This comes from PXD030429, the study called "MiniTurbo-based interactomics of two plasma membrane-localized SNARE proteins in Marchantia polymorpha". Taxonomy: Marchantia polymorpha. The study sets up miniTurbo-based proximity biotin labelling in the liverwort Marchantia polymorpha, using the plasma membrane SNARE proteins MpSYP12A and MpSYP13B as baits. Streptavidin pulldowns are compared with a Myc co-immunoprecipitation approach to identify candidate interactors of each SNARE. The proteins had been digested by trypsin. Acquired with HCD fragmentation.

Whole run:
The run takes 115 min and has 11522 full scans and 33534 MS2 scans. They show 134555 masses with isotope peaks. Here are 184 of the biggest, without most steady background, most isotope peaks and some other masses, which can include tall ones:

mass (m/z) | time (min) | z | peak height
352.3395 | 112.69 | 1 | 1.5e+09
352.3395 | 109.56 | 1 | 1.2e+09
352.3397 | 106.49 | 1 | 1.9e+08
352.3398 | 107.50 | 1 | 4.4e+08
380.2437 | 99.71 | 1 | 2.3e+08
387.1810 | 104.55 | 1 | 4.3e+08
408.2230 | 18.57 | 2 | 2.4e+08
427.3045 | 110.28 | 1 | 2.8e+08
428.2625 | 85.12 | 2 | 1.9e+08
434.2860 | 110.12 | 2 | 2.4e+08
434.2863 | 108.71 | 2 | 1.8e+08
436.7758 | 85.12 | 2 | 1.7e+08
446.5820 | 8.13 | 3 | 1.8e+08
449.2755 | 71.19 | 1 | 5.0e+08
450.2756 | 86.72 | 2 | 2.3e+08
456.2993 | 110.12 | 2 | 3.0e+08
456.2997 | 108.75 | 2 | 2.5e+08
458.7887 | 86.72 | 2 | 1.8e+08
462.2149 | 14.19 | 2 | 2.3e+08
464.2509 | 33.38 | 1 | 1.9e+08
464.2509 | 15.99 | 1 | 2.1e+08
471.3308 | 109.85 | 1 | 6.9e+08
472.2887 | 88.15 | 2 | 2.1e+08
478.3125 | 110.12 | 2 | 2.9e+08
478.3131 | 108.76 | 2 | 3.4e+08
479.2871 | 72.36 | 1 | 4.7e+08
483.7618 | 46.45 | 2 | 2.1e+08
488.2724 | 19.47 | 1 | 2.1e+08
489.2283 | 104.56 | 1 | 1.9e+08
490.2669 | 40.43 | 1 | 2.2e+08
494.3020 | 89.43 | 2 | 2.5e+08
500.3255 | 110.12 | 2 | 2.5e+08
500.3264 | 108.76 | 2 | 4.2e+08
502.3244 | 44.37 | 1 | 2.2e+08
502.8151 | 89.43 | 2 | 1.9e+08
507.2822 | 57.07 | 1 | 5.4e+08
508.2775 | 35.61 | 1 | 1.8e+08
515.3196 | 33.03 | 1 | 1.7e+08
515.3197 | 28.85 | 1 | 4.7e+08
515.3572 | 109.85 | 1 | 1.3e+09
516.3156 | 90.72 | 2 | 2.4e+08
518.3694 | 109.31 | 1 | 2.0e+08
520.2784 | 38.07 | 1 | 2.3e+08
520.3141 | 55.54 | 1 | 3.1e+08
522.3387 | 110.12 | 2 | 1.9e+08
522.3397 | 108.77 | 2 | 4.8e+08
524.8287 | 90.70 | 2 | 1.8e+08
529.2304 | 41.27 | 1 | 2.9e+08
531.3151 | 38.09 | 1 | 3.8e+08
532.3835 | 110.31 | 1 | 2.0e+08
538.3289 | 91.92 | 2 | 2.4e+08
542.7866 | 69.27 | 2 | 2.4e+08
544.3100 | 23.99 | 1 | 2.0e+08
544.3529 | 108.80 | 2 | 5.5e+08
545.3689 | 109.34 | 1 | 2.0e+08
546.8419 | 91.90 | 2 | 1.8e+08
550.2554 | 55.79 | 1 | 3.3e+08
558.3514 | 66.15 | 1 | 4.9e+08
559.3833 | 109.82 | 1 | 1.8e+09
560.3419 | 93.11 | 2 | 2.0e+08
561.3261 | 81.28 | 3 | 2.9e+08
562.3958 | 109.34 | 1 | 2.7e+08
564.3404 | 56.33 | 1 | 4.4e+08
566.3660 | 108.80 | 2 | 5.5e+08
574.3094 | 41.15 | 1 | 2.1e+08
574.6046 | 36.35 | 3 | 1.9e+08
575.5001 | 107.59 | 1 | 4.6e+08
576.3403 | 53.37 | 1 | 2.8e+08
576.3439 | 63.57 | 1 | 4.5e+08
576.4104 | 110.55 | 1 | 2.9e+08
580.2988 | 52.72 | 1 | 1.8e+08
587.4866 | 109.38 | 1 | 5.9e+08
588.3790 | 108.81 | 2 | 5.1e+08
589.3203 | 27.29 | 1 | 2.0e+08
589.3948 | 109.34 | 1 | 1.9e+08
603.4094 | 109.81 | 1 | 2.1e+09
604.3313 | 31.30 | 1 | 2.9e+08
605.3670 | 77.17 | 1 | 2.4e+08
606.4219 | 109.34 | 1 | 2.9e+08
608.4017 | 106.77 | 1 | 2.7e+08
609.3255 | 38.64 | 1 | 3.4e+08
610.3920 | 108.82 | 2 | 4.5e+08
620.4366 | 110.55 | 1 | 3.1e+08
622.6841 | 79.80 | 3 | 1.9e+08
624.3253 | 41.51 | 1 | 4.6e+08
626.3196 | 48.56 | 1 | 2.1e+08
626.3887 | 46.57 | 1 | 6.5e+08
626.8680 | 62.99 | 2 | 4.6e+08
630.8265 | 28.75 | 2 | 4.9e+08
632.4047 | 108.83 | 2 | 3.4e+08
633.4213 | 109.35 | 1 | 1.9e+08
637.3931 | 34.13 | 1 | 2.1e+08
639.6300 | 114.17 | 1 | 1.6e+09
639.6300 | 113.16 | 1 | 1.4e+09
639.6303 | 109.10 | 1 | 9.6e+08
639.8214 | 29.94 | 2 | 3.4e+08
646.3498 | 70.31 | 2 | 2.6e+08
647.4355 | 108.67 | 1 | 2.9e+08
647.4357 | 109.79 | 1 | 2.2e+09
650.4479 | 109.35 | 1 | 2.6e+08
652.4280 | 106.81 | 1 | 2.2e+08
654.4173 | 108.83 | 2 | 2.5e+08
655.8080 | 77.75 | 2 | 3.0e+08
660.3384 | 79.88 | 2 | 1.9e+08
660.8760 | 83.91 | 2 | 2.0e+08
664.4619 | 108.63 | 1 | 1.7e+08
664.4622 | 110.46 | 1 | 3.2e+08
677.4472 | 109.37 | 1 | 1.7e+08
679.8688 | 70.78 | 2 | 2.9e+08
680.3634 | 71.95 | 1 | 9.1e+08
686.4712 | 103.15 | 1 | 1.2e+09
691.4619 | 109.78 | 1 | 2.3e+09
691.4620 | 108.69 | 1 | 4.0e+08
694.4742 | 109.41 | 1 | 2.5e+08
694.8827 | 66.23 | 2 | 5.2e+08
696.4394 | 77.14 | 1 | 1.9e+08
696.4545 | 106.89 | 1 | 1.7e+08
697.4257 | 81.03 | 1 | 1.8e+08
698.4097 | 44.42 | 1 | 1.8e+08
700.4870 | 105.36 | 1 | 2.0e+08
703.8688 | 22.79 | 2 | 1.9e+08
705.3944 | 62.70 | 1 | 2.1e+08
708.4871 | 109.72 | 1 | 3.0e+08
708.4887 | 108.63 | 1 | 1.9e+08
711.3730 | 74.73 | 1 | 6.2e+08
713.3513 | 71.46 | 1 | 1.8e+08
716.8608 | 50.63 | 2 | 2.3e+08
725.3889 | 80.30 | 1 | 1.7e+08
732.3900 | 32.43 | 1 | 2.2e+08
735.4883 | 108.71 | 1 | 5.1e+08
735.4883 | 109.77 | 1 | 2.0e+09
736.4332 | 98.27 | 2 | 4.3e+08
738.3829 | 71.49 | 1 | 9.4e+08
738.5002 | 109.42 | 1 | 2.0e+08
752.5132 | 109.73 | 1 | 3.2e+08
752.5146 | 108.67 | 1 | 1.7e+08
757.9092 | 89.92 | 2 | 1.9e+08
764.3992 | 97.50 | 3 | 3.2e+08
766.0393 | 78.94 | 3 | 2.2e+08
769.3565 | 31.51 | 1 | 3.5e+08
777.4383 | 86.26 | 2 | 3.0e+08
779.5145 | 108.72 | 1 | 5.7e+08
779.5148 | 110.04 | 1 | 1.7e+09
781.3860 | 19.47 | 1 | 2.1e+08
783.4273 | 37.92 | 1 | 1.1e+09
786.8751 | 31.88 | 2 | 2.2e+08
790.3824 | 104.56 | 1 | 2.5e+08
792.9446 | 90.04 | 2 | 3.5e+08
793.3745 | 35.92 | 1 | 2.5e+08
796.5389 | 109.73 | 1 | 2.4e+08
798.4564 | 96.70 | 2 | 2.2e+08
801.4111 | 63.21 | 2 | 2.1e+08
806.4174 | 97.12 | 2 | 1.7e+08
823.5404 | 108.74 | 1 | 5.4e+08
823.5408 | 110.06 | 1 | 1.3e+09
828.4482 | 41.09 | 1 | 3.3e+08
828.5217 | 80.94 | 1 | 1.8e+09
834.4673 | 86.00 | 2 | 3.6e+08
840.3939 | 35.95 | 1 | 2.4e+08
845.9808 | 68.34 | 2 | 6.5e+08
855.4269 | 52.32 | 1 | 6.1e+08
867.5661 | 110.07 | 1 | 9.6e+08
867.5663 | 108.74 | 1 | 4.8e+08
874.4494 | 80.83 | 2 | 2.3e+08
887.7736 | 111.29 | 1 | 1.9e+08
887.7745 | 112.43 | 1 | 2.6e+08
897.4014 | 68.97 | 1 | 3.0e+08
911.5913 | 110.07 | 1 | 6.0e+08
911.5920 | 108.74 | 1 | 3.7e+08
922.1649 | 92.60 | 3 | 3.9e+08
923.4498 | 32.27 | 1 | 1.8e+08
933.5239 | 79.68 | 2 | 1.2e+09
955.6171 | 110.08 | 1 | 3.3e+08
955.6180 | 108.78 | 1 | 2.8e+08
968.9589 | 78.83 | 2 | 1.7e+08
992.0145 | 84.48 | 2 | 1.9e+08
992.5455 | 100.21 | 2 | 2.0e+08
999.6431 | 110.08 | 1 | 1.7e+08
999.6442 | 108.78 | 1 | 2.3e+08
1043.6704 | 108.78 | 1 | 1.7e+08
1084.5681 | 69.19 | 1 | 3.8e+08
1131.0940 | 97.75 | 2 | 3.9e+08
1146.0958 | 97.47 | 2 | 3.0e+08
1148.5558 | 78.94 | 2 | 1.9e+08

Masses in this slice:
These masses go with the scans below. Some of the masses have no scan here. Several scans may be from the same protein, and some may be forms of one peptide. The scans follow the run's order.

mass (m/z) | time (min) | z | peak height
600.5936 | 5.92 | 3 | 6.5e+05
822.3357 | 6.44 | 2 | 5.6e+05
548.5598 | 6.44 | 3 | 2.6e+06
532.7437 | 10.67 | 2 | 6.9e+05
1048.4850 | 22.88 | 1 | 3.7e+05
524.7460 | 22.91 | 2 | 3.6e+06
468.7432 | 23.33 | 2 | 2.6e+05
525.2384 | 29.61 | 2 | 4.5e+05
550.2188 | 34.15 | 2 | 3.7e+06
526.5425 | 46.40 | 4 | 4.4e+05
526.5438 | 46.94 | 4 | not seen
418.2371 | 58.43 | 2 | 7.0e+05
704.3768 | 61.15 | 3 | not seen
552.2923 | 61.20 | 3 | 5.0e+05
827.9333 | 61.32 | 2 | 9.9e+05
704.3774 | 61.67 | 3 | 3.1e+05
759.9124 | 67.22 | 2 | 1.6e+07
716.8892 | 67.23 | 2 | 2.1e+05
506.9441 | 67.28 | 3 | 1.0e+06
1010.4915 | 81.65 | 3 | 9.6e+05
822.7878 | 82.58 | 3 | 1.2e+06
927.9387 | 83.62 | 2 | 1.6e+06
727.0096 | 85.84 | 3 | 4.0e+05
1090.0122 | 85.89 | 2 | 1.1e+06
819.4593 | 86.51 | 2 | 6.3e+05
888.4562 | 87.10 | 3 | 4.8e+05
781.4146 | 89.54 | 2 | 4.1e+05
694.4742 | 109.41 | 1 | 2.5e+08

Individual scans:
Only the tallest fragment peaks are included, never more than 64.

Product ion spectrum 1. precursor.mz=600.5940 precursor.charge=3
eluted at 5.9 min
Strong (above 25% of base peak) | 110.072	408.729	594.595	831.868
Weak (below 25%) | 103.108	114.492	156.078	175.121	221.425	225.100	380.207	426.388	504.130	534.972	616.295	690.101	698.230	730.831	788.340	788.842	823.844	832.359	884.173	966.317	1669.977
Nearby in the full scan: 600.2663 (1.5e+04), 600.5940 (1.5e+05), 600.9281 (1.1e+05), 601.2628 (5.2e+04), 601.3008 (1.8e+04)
Proposed sequence: HSDNDENGDVGNQSRR, probability 90%
Interpreted peaks: [(110.07, "immonium H"), (175.12, "y1"), (225.10, "b2"), (408.73, "y7^2"), (594.60, "prec-18^3"), (616.30, "y11^2"), (698.23, "b6"), (730.83, "y13^2"), (788.34, "y14^2"), (788.84, "y14^2 13C"), (831.87, "y15^2"), (966.32, "b9-18")]

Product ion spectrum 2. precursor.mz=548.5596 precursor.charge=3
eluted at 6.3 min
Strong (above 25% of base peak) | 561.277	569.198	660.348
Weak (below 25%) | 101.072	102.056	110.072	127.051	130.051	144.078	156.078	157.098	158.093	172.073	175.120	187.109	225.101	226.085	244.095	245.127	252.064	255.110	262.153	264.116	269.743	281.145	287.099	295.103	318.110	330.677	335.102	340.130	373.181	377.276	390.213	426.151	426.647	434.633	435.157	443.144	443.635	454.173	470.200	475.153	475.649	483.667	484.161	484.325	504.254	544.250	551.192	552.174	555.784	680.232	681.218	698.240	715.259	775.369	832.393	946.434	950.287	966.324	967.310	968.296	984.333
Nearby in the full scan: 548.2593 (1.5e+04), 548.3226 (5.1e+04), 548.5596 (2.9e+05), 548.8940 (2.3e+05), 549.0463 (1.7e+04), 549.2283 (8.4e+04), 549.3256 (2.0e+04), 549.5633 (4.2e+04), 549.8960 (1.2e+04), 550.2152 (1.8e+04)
Against scan 1, this peptide measures about 156.10 Da lighter. Shared peaks include that scan's b2, b6 and y1. Moved by the same mass, divided by the ion's charge: scan 1's y7^2 to 330.68 (y6^2 here).
Proposed sequence: HSDNDENGDVGNQSR, probability 99%
Interpreted peaks: [(101.07, "immonium Q"), (102.06, "immonium E"), (110.07, "immonium H"), (144.08, "int. NG-28"), (157.10, "int. VG"), (158.09, "y1-17"), (172.07, "int. NG"), (175.12, "y1"), (225.10, "b2"), (226.09, "int. EN-18"), (244.10, "int. EN"), (245.13, "y2-17"), (262.15, "y2"), (281.15, "y5^2"), (287.10, "int. NGD"), (330.68, "y6^2"), (340.13, "b3"), (373.18, "y3-17"), (390.21, "y3"), (426.15, "b8-18^2"), (426.65, "b8-17^2"), (435.16, "b8^2"), (454.17, "b4"), (483.67, "b9-18^2"), (484.16, "b9-17^2"), (504.25, "y4"), (544.25, "y5-17"), (551.19, "b5-18"), (552.17, "b5-17"), (561.28, "y5"), (569.20, "b5"), (660.35, "y6"), (680.23, "b6-18"), (681.22, "b6-17"), (698.24, "b6"), (775.37, "y7"), (832.39, "y8"), (946.43, "y9"), (966.32, "b9-18"), (967.31, "b9-17"), (984.33, "b9")]

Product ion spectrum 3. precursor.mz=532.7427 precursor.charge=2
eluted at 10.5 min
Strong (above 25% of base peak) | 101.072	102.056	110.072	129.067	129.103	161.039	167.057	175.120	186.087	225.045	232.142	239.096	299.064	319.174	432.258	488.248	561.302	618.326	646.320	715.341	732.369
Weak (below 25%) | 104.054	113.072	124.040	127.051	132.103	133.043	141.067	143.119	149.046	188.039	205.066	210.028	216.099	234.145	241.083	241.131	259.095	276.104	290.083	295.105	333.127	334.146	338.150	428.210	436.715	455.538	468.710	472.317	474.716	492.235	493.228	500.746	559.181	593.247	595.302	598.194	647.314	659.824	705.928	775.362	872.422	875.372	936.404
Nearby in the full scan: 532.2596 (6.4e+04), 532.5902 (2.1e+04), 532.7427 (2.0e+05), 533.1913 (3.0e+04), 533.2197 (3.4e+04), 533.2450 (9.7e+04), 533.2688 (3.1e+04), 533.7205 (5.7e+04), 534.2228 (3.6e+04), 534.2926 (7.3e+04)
Proposed sequence: GAGM[Oxidation]NGEISGR, probability 99%
Interpreted peaks: [(101.07, "a2"), (102.06, "immonium E"), (104.05, "immonium M"), (129.07, "b2"), (175.12, "y1"), (186.09, "b3"), (232.14, "y2"), (276.10, "int. AGM[Oxidation]"), (319.17, "y3"), (333.13, "b4"), (432.26, "y4"), (436.72, "y9-64^2"), (468.71, "y9^2"), (500.75, "prec-64^2"), (561.30, "y5"), (618.33, "y6"), (715.34, "y7-17"), (732.37, "y7"), (872.42, "y9-64")]

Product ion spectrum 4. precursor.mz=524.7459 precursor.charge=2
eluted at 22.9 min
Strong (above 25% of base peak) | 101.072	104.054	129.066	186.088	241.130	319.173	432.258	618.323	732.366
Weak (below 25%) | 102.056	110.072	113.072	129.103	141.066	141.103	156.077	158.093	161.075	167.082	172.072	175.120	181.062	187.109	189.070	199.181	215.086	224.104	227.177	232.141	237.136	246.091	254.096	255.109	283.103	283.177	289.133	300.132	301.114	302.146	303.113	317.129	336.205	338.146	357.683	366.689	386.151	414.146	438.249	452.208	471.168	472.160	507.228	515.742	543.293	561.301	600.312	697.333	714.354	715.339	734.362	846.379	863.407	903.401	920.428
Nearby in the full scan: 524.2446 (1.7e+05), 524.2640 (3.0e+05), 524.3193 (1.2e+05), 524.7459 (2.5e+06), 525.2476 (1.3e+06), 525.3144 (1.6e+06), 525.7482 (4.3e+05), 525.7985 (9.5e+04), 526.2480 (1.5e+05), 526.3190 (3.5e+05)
Against scan 3, this peptide measures about 15.99 Da lighter. Shared peaks include that scan's b3, y1, y2, y3, y4, y5, y6 and y7. Shifted by that mass: scan 3's b4 to 317.13.
Proposed sequence: GAGMNGEISGR, probability 99%
Interpreted peaks: [(101.07, "a2"), (102.06, "immonium E"), (104.05, "immonium M"), (129.07, "b2"), (158.09, "a3"), (161.08, "int. GM-28"), (172.07, "int. NG"), (175.12, "y1"), (186.09, "b3"), (189.07, "int. GM"), (232.14, "y2"), (246.09, "int. MN"), (283.10, "int. NGE-18"), (289.13, "a4"), (301.11, "int. NGE"), (302.15, "y3-17"), (303.11, "int. GMN"), (317.13, "b4"), (319.17, "y3"), (357.68, "y7-18^2"), (366.69, "y7^2"), (414.15, "b5-17"), (432.26, "y4"), (452.21, "y9-17^2"), (471.17, "b6-17"), (515.74, "prec-18^2"), (543.29, "y5-18"), (561.30, "y5"), (600.31, "y6-18"), (618.32, "y6"), (714.35, "y7-18"), (715.34, "y7-17"), (732.37, "y7"), (846.38, "y8-17"), (863.41, "y8"), (903.40, "y9-17"), (920.43, "y9")]

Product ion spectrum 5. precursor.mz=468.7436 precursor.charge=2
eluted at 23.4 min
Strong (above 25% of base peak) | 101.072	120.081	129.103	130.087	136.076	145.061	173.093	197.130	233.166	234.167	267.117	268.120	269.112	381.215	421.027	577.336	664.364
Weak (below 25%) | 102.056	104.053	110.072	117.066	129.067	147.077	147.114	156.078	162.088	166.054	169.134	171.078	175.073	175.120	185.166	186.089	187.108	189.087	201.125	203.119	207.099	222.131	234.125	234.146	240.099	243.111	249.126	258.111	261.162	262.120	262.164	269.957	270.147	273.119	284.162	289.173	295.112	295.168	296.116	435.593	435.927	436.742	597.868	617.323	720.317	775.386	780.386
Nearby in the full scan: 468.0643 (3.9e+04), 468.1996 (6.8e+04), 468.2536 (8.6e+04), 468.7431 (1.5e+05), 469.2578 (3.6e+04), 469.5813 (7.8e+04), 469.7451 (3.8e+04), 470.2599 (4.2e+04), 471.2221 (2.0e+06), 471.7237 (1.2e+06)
Proposed sequence: SGQSPVFSK, probability 99%
Interpreted peaks: [(101.07, "immonium Q"), (117.07, "a2"), (120.08, "immonium F"), (129.10, "y1-18"), (130.09, "y1-17"), (145.06, "b2"), (147.11, "y1"), (234.15, "y2"), (273.12, "b3"), (284.16, "int. SPV"), (289.17, "y5^2"), (381.22, "y3"), (577.34, "y5"), (664.36, "y6")]

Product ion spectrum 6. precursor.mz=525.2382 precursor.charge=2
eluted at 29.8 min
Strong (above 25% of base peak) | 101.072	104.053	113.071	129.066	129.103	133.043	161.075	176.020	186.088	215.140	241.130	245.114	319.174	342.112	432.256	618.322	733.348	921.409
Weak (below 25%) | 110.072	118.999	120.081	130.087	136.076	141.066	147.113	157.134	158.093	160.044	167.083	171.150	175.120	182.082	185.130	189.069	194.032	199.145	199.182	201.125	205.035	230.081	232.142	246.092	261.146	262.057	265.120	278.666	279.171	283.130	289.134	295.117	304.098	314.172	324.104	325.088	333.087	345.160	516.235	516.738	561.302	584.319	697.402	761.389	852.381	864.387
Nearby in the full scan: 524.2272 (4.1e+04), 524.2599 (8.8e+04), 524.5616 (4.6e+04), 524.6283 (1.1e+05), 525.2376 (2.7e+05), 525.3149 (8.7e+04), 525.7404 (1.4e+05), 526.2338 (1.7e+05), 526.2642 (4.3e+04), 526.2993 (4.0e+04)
Compared with scan 4, this peptide measures about 0.98 Da heavier. The peaks in common include scan 4's b2, b3, y1, y2, y3, y4, y5 and y6. Moved by the same mass: scan 4's y7 to 733.35, y8 to 864.39, y9 to 921.41.
Proposed sequence: GAGMN[Deamidated]GEISGR, probability 99%
Interpreted peaks: [(101.07, "a2"), (104.05, "immonium M"), (129.07, "b2"), (158.09, "a3"), (175.12, "y1"), (186.09, "b3"), (232.14, "y2"), (304.10, "int. GMN[Deamidated]"), (319.17, "y3"), (432.26, "y4"), (516.24, "prec-18^2"), (516.74, "prec-18^2 13C"), (561.30, "y5"), (618.32, "y6"), (733.35, "y7"), (864.39, "y8"), (921.41, "y9")]

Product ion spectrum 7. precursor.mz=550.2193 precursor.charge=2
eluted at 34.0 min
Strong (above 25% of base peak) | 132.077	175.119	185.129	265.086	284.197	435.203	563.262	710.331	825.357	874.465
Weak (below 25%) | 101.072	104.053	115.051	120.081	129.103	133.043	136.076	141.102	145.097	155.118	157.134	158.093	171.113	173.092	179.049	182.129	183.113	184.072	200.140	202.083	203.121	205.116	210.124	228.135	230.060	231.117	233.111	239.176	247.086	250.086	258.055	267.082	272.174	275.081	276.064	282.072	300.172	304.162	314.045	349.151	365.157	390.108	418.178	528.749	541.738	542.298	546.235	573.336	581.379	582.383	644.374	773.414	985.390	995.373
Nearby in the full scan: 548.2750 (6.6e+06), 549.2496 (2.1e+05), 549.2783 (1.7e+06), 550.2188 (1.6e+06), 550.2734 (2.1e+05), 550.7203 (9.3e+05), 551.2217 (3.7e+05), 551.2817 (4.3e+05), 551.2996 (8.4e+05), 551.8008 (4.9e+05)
Proposed sequence: NC[Carbamidomethyl]DFQMER, probability 99%
Interpreted peaks: [(101.07, "immonium Q"), (104.05, "immonium M"), (120.08, "immonium F"), (133.04, "immonium C(cam)"), (158.09, "y1-17"), (175.12, "y1"), (247.09, "a2"), (258.06, "b2-17"), (275.08, "b2"), (304.16, "y2"), (390.11, "b3"), (418.18, "y3-17"), (435.20, "y3"), (546.24, "y4-17"), (563.26, "y4"), (710.33, "y5"), (825.36, "y6"), (985.39, "y7")]

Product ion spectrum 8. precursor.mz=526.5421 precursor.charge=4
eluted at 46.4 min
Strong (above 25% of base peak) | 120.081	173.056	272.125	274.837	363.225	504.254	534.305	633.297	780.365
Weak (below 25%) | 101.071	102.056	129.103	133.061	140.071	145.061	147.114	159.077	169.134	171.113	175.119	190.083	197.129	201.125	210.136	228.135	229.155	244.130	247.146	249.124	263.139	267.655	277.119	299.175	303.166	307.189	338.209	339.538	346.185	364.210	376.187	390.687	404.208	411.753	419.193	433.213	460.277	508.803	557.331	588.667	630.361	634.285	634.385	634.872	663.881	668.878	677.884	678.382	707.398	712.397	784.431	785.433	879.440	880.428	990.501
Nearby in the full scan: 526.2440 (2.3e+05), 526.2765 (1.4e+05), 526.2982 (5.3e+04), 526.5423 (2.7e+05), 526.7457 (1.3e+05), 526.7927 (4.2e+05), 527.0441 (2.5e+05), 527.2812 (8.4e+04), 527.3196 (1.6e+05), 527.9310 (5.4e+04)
Proposed sequence: RTPTRLPPPPPGSSQPVYR, probability 90%
Interpreted peaks: [(101.07, "immonium Q"), (175.12, "y1"), (267.66, "y4^2"), (274.84, "b7^3"), (307.19, "b8^3"), (339.54, "b9^3"), (363.23, "b6^2"), (411.75, "b7^2"), (460.28, "b8^2"), (508.80, "b9^2"), (534.31, "y4"), (557.33, "b10^2"), (668.88, "b13-18^2"), (677.88, "b13^2"), (678.38, "b13^2 13C"), (712.40, "b14-18^2"), (785.43, "b15^2"), (990.50, "y9")]

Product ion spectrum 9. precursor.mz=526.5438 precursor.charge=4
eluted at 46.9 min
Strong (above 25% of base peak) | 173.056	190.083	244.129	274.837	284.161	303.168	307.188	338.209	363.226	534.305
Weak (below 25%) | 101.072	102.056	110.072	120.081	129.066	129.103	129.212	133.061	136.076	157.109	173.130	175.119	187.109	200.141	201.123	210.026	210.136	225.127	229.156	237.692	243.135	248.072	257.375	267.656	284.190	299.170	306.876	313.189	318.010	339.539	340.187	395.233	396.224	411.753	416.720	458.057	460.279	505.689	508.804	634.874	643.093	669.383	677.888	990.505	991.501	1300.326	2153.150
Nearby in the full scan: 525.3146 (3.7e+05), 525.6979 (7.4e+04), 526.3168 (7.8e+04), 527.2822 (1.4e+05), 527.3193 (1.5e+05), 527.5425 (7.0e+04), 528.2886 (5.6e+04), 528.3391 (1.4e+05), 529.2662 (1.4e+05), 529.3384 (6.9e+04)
Same precursor as scan 8. Recurring here: scan 8's b8^3, b9^2, b9^3, b13^2, y1, y4, y4^2 and y9.
Proposed sequence: RTPTRLPPPPPGSSQPVYR, probability 90%
Interpreted peaks: [(101.07, "immonium Q"), (136.08, "immonium Y"), (157.11, "y1-18"), (175.12, "y1"), (267.66, "y4^2"), (274.84, "b7^3"), (307.19, "b8^3"), (339.54, "b9^3"), (363.23, "b6^2"), (411.75, "b7^2"), (460.28, "b8^2"), (508.80, "b9^2"), (534.31, "y4"), (677.89, "b13^2"), (990.51, "y9"), (991.50, "y9 13C")]

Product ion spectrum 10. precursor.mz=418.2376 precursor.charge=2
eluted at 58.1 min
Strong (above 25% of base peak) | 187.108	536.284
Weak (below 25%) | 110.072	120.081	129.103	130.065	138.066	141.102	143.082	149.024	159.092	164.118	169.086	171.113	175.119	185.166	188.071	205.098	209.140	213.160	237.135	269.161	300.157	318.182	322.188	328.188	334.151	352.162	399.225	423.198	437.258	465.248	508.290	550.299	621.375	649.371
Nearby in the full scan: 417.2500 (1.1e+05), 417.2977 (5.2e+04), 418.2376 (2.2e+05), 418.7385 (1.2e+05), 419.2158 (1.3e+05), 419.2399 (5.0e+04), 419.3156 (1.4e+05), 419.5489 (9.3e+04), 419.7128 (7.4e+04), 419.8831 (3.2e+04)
Proposed sequence: HVDIAIPA, probability 95%
Interpreted peaks: [(110.07, "immonium H"), (187.11, "y2"), (209.14, "a2"), (237.14, "b2"), (300.16, "int. DIA"), (328.19, "int. VDI"), (334.15, "b3-18"), (352.16, "b3"), (399.23, "int. VDIA"), (465.25, "b4"), (508.29, "a5"), (536.28, "b5"), (621.38, "a6"), (649.37, "b6")]

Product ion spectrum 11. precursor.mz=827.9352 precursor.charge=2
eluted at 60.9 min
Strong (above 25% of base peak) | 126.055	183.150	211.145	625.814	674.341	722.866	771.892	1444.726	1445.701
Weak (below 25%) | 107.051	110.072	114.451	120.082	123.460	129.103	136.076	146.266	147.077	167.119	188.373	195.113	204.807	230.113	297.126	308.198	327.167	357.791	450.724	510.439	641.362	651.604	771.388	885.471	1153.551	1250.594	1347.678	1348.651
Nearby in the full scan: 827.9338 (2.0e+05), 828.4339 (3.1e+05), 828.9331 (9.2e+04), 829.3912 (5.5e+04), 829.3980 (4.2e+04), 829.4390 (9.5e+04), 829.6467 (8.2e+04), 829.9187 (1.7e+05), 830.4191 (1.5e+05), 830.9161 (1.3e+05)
Proposed sequence: LPPPPPGSSQPVYRY, probability 90%
Interpreted peaks: [(136.08, "immonium Y"), (167.12, "int. PP-28"), (183.15, "a2"), (195.11, "int. PP"), (211.15, "b2"), (308.20, "b3"), (625.81, "y11^2"), (674.34, "y12^2"), (722.87, "y13^2"), (771.39, "y14^2"), (771.89, "y14^2 13C"), (1347.68, "y12"), (1444.73, "y13")]

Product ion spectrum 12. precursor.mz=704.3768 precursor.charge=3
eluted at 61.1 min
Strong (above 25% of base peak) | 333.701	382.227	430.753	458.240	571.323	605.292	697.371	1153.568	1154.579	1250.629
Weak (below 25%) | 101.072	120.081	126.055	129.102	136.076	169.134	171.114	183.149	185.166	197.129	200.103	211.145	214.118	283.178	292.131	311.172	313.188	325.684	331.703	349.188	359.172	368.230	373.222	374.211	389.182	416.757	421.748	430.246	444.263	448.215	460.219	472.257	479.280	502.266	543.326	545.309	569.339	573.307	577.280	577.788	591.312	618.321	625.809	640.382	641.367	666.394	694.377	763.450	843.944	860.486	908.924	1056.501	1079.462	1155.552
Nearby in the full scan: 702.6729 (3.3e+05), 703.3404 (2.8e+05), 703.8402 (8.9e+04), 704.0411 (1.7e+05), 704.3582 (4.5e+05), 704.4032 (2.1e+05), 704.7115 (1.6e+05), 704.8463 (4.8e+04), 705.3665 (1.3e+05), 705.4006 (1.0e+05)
Proposed sequence: TPTRLPPPPPGSSQPVYRY via the M+1 peak, probability 90%
Interpreted peaks: [(101.07, "immonium Q"), (136.08, "immonium Y"), (169.13, "int. PV-28"), (171.11, "a2"), (183.15, "int. LP-28"), (197.13, "int. PV"), (211.15, "int. LP"), (333.70, "b6^2"), (349.19, "y5^2"), (373.22, "b7-18^2"), (382.23, "b7^2"), (421.75, "b8-18^2"), (430.75, "b8^2"), (448.22, "y7-17^2"), (479.28, "b9^2"), (569.34, "b5"), (577.28, "y10^2"), (591.31, "b12-17^2"), (625.81, "y11^2"), (666.39, "b6"), (697.37, "y5"), (763.45, "b7"), (860.49, "b8"), (1056.50, "y9"), (1153.57, "y10"), (1154.58, "y10 13C"), (1250.63, "y11")]

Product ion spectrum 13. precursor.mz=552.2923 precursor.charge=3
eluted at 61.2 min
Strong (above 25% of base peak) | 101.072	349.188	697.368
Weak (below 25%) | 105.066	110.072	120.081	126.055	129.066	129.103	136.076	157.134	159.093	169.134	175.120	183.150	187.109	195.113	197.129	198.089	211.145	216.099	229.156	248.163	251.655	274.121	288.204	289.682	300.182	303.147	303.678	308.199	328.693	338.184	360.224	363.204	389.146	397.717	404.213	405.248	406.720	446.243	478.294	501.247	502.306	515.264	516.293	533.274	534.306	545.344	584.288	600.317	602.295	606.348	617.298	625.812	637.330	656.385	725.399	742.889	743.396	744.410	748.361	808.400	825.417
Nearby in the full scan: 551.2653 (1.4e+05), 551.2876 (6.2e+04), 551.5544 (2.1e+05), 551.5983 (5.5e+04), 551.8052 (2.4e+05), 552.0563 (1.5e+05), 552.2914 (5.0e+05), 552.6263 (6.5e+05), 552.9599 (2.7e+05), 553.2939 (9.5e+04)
The same neutral mass as scan 11, at another charge and at about the same time. The peaks in common include that scan's b2, b3 and y11^2.
Proposed sequence: LPPPPPGSSQPVYRY, probability 98%
Interpreted peaks: [(101.07, "immonium Q"), (136.08, "immonium Y"), (169.13, "int. PV-28"), (183.15, "a2"), (195.11, "int. PP"), (197.13, "int. PV"), (198.09, "int. SQ-18"), (211.15, "b2"), (216.10, "int. SQ"), (308.20, "b3"), (338.18, "y2"), (349.19, "y5^2"), (405.25, "b4"), (446.24, "int. PPPPG"), (501.25, "y3"), (502.31, "b5"), (516.29, "int. PVYR"), (533.27, "int. PPPPGS"), (600.32, "y4"), (617.30, "y11-17^2"), (625.81, "y11^2"), (656.39, "b7"), (697.37, "y5"), (725.40, "b8-18"), (808.40, "y6-17"), (825.42, "y6")]

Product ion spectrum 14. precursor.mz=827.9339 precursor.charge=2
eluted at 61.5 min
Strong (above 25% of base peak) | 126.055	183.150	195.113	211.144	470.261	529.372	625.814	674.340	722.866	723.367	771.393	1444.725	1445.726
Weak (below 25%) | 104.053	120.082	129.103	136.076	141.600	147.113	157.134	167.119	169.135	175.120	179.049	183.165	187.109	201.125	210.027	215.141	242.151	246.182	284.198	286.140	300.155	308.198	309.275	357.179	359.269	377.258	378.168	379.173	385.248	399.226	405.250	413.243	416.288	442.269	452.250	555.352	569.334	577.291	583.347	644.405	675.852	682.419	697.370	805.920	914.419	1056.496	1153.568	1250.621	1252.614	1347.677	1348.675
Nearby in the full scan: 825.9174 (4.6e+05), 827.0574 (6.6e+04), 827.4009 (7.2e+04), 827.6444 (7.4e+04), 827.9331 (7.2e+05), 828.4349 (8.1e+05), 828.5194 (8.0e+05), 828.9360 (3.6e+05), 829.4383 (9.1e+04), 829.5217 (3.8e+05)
The same neutral mass as scan 13, in a different charge state and at about the same time. Recurring here: that scan's b2, b3, b4, y5 and y11^2.
Proposed sequence: LPPPPPGSSQPVYRY, probability 99%
Interpreted peaks: [(136.08, "immonium Y"), (167.12, "int. PP-28"), (183.15, "a2"), (195.11, "int. PP"), (211.14, "b2"), (308.20, "b3"), (377.26, "a4"), (405.25, "b4"), (577.29, "y10^2"), (625.81, "y11^2"), (674.34, "y12^2"), (697.37, "y5"), (722.87, "y13^2"), (723.37, "y13^2 13C"), (771.39, "y14^2"), (1153.57, "y10"), (1250.62, "y11"), (1347.68, "y12"), (1348.68, "y12 13C"), (1444.73, "y13"), (1445.73, "y13 13C")]

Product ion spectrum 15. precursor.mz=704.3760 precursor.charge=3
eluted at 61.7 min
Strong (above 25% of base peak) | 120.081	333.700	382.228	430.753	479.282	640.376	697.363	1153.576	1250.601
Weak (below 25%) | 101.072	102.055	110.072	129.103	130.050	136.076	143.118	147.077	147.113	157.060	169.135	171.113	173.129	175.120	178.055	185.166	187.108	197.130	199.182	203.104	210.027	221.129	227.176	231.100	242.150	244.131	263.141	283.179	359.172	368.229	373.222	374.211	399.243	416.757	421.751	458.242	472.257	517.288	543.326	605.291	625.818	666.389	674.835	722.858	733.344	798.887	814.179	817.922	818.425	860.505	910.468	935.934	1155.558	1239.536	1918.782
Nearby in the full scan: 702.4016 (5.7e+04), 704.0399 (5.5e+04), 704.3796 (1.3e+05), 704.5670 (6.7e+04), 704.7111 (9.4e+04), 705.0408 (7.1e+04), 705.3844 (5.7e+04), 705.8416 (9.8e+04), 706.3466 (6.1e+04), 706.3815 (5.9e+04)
Proposed sequence: TPTRLPPPPPGSSQPVYRY via the M+1 peak, probability 75% / none of these, probability 25%
Interpreted peaks: [(101.07, "immonium Q"), (136.08, "immonium Y"), (169.14, "int. PV-28"), (171.11, "a2"), (197.13, "int. PV"), (263.14, "int. VY"), (333.70, "b6^2"), (373.22, "b7-18^2"), (382.23, "b7^2"), (421.75, "b8-18^2"), (430.75, "b8^2"), (479.28, "b9^2"), (625.82, "y11^2"), (666.39, "b6"), (697.36, "y5"), (722.86, "y13^2"), (860.51, "b8"), (1153.58, "y10"), (1250.60, "y11")]

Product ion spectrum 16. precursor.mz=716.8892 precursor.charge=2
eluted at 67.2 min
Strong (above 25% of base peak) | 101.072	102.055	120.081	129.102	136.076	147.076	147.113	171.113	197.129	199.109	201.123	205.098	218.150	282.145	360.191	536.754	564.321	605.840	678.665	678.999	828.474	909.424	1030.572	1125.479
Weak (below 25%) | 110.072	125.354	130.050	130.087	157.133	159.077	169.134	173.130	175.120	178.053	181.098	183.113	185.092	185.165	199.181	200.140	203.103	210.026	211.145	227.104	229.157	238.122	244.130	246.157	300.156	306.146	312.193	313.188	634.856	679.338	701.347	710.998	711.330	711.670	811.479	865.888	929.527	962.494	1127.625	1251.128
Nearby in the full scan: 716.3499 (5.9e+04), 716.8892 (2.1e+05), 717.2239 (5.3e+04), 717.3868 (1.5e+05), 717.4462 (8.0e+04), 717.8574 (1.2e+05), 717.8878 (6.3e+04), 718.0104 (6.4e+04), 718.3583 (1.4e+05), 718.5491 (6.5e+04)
Proposed sequence: FGTPTTLPETGLAK, probability 95%
Interpreted peaks: [(102.06, "immonium E"), (120.08, "immonium F"), (129.10, "y1-18"), (130.09, "y1-17"), (147.11, "y1"), (200.14, "y2-18"), (201.12, "y2-17"), (205.10, "b2"), (218.15, "y2"), (282.15, "int. TPT-18"), (300.16, "int. TPT"), (306.15, "b3"), (312.19, "int. TLP"), (564.32, "y11^2"), (605.84, "y12-18^2"), (828.47, "y8"), (929.53, "y9"), (1030.57, "y10"), (1127.63, "y11")]

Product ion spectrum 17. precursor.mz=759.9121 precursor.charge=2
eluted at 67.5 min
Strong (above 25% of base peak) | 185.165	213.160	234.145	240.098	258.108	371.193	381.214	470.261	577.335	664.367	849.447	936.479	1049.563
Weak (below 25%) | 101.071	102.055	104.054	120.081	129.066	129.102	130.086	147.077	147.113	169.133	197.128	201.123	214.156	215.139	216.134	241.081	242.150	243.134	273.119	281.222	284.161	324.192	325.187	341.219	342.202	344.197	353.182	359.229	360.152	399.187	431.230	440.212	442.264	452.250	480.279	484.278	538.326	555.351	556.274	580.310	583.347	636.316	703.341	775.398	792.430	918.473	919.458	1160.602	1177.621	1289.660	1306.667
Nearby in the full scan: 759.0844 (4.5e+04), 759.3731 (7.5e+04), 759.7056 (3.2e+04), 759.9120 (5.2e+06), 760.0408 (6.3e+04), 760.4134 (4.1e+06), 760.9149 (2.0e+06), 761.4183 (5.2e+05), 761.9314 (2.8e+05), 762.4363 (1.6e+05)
Relative to scan 5, this peptide measures about 582.34 Da heavier. Shared peaks include scan 5's y1, y2, y3, y5 and y6.
Proposed sequence: VLEQLSGQSPVFSK, probability 99%
Interpreted peaks: [(101.07, "immonium Q"), (102.06, "immonium E"), (120.08, "immonium F"), (129.10, "y1-18"), (130.09, "y1-17"), (147.11, "y1"), (169.13, "int. PV-28"), (185.17, "a2"), (197.13, "int. PV"), (201.12, "int. LS"), (213.16, "b2"), (214.16, "int. QL-28"), (215.14, "int. LE-28"), (216.13, "y2-18"), (234.15, "y2"), (240.10, "int. EQ-18"), (242.15, "int. QL"), (243.13, "int. LE"), (258.11, "int. EQ"), (273.12, "int. SGQ"), (284.16, "int. SPV"), (324.19, "b3-18"), (342.20, "b3"), (344.20, "int. PVF"), (353.18, "int. LEQ-18"), (360.15, "int. SGQS"), (371.19, "int. LEQ"), (381.21, "y3"), (431.23, "int. SPVF"), (442.26, "a4"), (452.25, "b4-18"), (470.26, "b4"), (480.28, "y4"), (484.28, "int. LEQL"), (555.35, "a5"), (577.34, "y5"), (580.31, "y11-18^2"), (583.35, "b5"), (664.37, "y6"), (775.40, "y7-17"), (792.43, "y7"), (849.45, "y8"), (918.47, "y9-18"), (919.46, "y9-17"), (936.48, "y9"), (1049.56, "y10"), (1160.60, "y11-17"), (1177.62, "y11"), (1306.67, "y12")]

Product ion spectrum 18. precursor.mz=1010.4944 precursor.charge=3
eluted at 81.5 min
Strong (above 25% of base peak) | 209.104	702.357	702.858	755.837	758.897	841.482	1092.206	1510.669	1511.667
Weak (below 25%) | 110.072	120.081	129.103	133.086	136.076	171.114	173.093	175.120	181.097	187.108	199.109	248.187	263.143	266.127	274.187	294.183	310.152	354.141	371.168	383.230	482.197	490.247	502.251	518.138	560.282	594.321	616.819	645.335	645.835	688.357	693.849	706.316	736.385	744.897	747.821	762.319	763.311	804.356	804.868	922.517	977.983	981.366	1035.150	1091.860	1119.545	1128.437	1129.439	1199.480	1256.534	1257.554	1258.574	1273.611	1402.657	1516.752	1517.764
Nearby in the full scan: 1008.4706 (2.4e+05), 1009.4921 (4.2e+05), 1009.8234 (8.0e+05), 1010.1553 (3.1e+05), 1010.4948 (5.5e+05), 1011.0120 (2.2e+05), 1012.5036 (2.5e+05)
Proposed sequence: TDHQPIREAALGNIPTIAFC[Carbamidomethyl]DTDSPMR via the M+3 peak, probability 98%
Interpreted peaks: [(110.07, "immonium H"), (120.08, "immonium F"), (175.12, "y1"), (354.14, "b3"), (383.23, "int. PTIA"), (482.20, "b4"), (490.25, "y4"), (560.28, "b10^2"), (616.82, "b11^2"), (645.34, "b12^2"), (645.84, "b12^2 13C"), (693.85, "b13-17^2"), (702.36, "b13^2"), (702.86, "b13^2 13C"), (706.32, "y6"), (755.84, "y13^2"), (758.90, "b14^2"), (981.37, "y8"), (1119.55, "b10"), (1128.44, "y9"), (1129.44, "y9 13C"), (1199.48, "y10"), (1510.67, "y13"), (1511.67, "y13 13C")]

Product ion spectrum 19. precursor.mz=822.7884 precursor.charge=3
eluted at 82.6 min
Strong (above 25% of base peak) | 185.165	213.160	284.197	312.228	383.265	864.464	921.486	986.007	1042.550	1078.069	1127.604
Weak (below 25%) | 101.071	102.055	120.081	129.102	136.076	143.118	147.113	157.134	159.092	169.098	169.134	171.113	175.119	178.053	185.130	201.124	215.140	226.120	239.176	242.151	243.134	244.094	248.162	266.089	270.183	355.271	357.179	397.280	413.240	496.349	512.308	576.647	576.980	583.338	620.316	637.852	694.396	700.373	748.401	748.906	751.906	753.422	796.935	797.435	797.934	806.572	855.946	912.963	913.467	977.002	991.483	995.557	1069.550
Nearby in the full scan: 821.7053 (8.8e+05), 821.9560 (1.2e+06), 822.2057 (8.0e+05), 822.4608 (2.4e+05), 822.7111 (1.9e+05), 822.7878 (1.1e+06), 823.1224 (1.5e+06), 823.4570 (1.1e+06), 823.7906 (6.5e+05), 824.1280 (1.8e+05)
Proposed sequence: VIVAIENPQDIIVQSARPYGQR, probability 99%
Interpreted peaks: [(101.07, "immonium Q"), (102.06, "immonium E"), (136.08, "immonium Y"), (143.12, "int. VA-28"), (157.13, "int. AI-28"), (171.11, "int. VA"), (175.12, "y1"), (185.13, "int. AI"), (185.17, "a2"), (213.16, "b2"), (215.14, "int. IE-28"), (226.12, "int. PQ"), (243.13, "int. IE"), (244.09, "int. EN"), (284.20, "int. IVA"), (312.23, "b3"), (355.27, "a4"), (357.18, "int. IEN"), (383.27, "b4"), (397.28, "int. IVAI"), (413.24, "int. VAIE"), (496.35, "b5"), (620.32, "y5"), (637.85, "y11^2"), (694.40, "y12^2"), (751.91, "y13^2"), (855.95, "y15-17^2"), (864.46, "y15^2"), (921.49, "y16^2"), (977.00, "y17-18^2"), (986.01, "y17^2"), (1042.55, "y18^2"), (1069.55, "y19-17^2"), (1078.07, "y19^2"), (1127.60, "y20^2")]

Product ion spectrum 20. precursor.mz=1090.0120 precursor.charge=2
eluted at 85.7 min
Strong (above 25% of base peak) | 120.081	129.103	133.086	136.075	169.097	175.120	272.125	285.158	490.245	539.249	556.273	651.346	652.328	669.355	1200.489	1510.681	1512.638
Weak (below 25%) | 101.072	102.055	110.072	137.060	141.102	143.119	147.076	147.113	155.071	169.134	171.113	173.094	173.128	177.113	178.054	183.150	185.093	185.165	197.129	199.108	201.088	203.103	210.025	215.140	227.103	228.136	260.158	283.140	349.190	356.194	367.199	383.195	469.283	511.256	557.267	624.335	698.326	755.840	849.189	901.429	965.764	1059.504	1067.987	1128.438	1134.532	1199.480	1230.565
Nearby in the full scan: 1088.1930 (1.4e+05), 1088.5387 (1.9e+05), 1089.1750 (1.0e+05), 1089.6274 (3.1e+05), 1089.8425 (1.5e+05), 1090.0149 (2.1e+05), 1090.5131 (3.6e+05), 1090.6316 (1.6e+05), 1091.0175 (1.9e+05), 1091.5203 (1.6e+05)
Proposed sequence: EAALGNIPTIAFC[Carbamidomethyl]DTDSPMR, probability 90%
Interpreted peaks: [(102.06, "a1"), (120.08, "immonium F"), (173.09, "a2"), (175.12, "y1"), (201.09, "b2"), (272.13, "b3"), (285.16, "int. LGN"), (356.19, "int. ALGN"), (367.20, "b4-18"), (490.25, "y4"), (539.25, "b6-17"), (556.27, "b6"), (651.35, "b7-18"), (652.33, "b7-17"), (669.36, "b7"), (755.84, "y13^2"), (1128.44, "y9"), (1199.48, "y10"), (1200.49, "y10 13C"), (1510.68, "y13")]

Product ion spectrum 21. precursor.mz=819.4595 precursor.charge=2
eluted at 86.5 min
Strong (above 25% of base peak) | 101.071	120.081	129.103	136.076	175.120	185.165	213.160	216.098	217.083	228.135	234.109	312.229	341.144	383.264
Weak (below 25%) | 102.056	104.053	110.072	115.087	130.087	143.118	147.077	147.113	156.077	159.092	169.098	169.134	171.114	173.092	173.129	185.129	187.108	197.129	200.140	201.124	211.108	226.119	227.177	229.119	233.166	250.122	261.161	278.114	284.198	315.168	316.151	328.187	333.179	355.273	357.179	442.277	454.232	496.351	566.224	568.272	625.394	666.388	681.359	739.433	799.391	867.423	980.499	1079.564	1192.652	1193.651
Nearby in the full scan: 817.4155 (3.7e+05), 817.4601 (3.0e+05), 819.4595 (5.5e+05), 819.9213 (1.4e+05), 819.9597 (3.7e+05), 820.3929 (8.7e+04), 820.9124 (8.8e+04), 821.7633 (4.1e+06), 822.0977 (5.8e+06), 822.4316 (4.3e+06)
Compared with scan 19, the neutral mass is about 828.44 Da lighter. The peaks in common include scan 19's b2, b3, b4 and b5.
Proposed sequence: VIVAIENPQDIIVQS, probability 99%
Interpreted peaks: [(101.07, "immonium Q"), (102.06, "immonium E"), (185.17, "a2"), (213.16, "b2"), (216.10, "y2-18"), (217.08, "y2-17"), (234.11, "y2"), (284.20, "int. IVA"), (312.23, "b3"), (315.17, "y3-18"), (316.15, "y3-17"), (333.18, "y3"), (341.14, "int. ENP"), (355.27, "a4"), (357.18, "int. IEN"), (383.26, "b4"), (454.23, "int. IENP"), (496.35, "b5"), (625.39, "b6"), (666.39, "int. PQDIIV"), (739.43, "b7"), (1079.56, "b10"), (1192.65, "b11"), (1193.65, "b11 13C")]

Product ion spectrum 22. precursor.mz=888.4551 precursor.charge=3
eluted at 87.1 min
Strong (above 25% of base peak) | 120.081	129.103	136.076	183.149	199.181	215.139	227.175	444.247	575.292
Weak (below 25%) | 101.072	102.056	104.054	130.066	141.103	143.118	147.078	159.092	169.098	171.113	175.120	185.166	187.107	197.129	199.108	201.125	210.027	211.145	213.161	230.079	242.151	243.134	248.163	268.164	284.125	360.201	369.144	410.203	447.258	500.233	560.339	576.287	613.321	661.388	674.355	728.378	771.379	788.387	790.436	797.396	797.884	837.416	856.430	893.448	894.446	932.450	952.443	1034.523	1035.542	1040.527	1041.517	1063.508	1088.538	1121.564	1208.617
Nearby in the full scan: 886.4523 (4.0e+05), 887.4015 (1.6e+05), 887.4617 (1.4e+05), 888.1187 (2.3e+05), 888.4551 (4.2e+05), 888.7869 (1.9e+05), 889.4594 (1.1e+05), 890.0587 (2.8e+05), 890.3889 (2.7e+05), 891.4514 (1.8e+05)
Proposed sequence: LLEEQLKELENDSSFPETLAQTK via the M+1 peak, probability 90%
Interpreted peaks: [(101.07, "immonium Q"), (102.06, "immonium E"), (120.08, "immonium F"), (129.10, "y1-18"), (199.18, "a2"), (227.18, "b2"), (248.16, "y2"), (444.25, "y8^2"), (447.26, "y4"), (500.23, "int. LEEQ"), (560.34, "y5"), (613.32, "b5"), (661.39, "y6"), (771.38, "b13^2"), (790.44, "y7"), (1208.62, "y11")]

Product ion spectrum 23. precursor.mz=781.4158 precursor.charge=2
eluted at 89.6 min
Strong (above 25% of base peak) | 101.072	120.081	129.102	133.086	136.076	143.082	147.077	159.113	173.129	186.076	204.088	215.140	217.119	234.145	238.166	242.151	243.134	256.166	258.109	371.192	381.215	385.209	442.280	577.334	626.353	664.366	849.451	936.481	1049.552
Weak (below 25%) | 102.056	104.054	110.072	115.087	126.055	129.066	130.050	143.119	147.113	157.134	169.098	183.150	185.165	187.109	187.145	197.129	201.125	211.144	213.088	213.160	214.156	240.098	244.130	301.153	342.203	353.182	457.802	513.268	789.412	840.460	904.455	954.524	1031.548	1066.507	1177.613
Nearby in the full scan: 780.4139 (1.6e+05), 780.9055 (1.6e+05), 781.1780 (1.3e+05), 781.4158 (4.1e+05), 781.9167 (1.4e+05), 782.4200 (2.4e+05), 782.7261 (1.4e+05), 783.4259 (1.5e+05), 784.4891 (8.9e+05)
Relative to scan 17, this peptide measures about 43.01 Da heavier. The peaks in common include scan 17's y2, y3, y5, y6, y8, y9, y10 and y11. Moved by the same mass: scan 17's b2 to 256.17, b3 to 385.21, b4 to 513.27, b5 to 626.35.
Proposed sequence: [Carbamyl]-VLEQLSGQSPVFSK, probability 90%
Interpreted peaks: [(101.07, "immonium Q"), (102.06, "immonium E"), (115.09, "a1"), (120.08, "immonium F"), (129.10, "y1-18"), (143.08, "b1"), (147.11, "y1"), (173.13, "int. LS-28"), (197.13, "int. PV"), (201.13, "int. LS"), (214.16, "int. QL-28"), (215.14, "int. LE-28"), (217.12, "y2-17"), (234.15, "y2"), (240.10, "int. EQ-18"), (242.15, "int. QL"), (243.13, "int. LE"), (256.17, "b2"), (258.11, "int. EQ"), (353.18, "int. LEQ-18"), (371.19, "int. LEQ"), (381.22, "y3"), (385.21, "b3"), (513.27, "b4"), (577.33, "y5"), (626.35, "b5"), (664.37, "y6"), (849.45, "y8"), (936.48, "y9"), (1031.55, "y10-18"), (1049.55, "y10"), (1177.61, "y11")]

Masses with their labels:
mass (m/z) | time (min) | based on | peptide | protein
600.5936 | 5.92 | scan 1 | HSDNDENGDVGNQSRR | dynamin GTPase (A0A176WGT2)
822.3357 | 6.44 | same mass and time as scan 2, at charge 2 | HSDNDENGDVGNQSR | dynamin GTPase (A0A176WGT2)
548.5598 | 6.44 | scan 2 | HSDNDENGDVGNQSR | dynamin GTPase (A0A176WGT2)
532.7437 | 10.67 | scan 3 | GAGM[Oxidation]NGEISGR | dynamin GTPase (A0A176WGT2)
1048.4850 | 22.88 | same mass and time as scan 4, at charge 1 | GAGMNGEISGR | dynamin GTPase (A0A176WGT2)
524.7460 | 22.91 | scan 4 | GAGMNGEISGR | dynamin GTPase (A0A176WGT2)
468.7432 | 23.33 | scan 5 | SGQSPVFSK | CRC domain-containing protein (A0A176W1B4)
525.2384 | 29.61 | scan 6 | GAGMN[Deamidated]GEISGR | dynamin GTPase (A0A176WGT2)
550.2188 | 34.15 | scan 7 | NC[Carbamidomethyl]DFQMER | Small ribosomal subunit protein uS2 (A0A176VH07)
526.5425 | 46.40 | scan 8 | RTPTRLPPPPPGSSQPVYR | dynamin GTPase (A0A176WGT2)
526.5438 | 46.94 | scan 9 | RTPTRLPPPPPGSSQPVYR | dynamin GTPase (A0A176WGT2)
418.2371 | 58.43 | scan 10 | HVDIAIPA | Small ribosomal subunit protein uS2 (A0A176VH07)
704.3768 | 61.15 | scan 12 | TPTRLPPPPPGSSQPVYRY via the M+1 peak | dynamin GTPase (A0A176WGT2)
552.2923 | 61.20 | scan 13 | LPPPPPGSSQPVYRY | dynamin GTPase (A0A176WGT2)
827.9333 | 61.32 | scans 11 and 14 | LPPPPPGSSQPVYRY | dynamin GTPase (A0A176WGT2)
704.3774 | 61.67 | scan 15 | TPTRLPPPPPGSSQPVYRY via the M+1 peak (uncertain) | dynamin GTPase (A0A176WGT2), if the peptide is right
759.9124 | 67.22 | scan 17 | VLEQLSGQSPVFSK | CRC domain-containing protein (A0A176W1B4)
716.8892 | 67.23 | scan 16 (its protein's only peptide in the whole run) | FGTPTTLPETGLAK | Uncharacterized protein (A0A176W337) (rests on one peptide)
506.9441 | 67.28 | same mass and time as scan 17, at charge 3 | VLEQLSGQSPVFSK | CRC domain-containing protein (A0A176W1B4)
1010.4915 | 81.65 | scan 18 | TDHQPIREAALGNIPTIAFC[Carbamidomethyl]DTDSPMR via the M+3 peak | Small ribosomal subunit protein uS2 (A0A176VH07)
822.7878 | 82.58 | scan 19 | VIVAIENPQDIIVQSARPYGQR | Small ribosomal subunit protein uS2 (A0A176VH07)
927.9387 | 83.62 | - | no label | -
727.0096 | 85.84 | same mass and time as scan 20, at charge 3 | EAALGNIPTIAFC[Carbamidomethyl]DTDSPMR | Small ribosomal subunit protein uS2 (A0A176VH07)
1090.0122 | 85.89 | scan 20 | EAALGNIPTIAFC[Carbamidomethyl]DTDSPMR | Small ribosomal subunit protein uS2 (A0A176VH07)
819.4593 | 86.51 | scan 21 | VIVAIENPQDIIVQS | Small ribosomal subunit protein uS2 (A0A176VH07)
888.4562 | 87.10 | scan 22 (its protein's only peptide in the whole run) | LLEEQLKELENDSSFPETLAQTK via the M+1 peak | Uncharacterized protein (A0A176W337) (rests on one peptide)
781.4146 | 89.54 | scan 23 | [Carbamyl]-VLEQLSGQSPVFSK | CRC domain-containing protein (A0A176W1B4)
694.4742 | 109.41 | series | probably an ethoxylated polymer, in a series with steps of C2H4O | -

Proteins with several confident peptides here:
- Scans 1, 2, 3, 4, 6, 8, 9, 11, 12, 13 and 14: 6 peptides of dynamin GTPase (AXG93_1838s1110, A0A176WGT2). These scans cover residues 910-955 of its 955 residues. Scan 15 may belong here too.
- Scans 5, 17 and 23: 2 peptides of CRC domain-containing protein (AXG93_131s1130, A0A176W1B4). These scans cover residues 32-45 of its 922 residues.
- Scans 7, 10, 18, 19, 20 and 21: 6 peptides of Small ribosomal subunit protein uS2 (AXG93_4751s1100, A0A176VH07). These scans cover residues 24-31, 59-80 and 124-158 of its 308 residues.
- Scans 16 and 22: 2 peptides of Uncharacterized protein (AXG93_3911s1310, A0A176W337). These scans cover residues 163-185 and 389-402 of its 436 residues.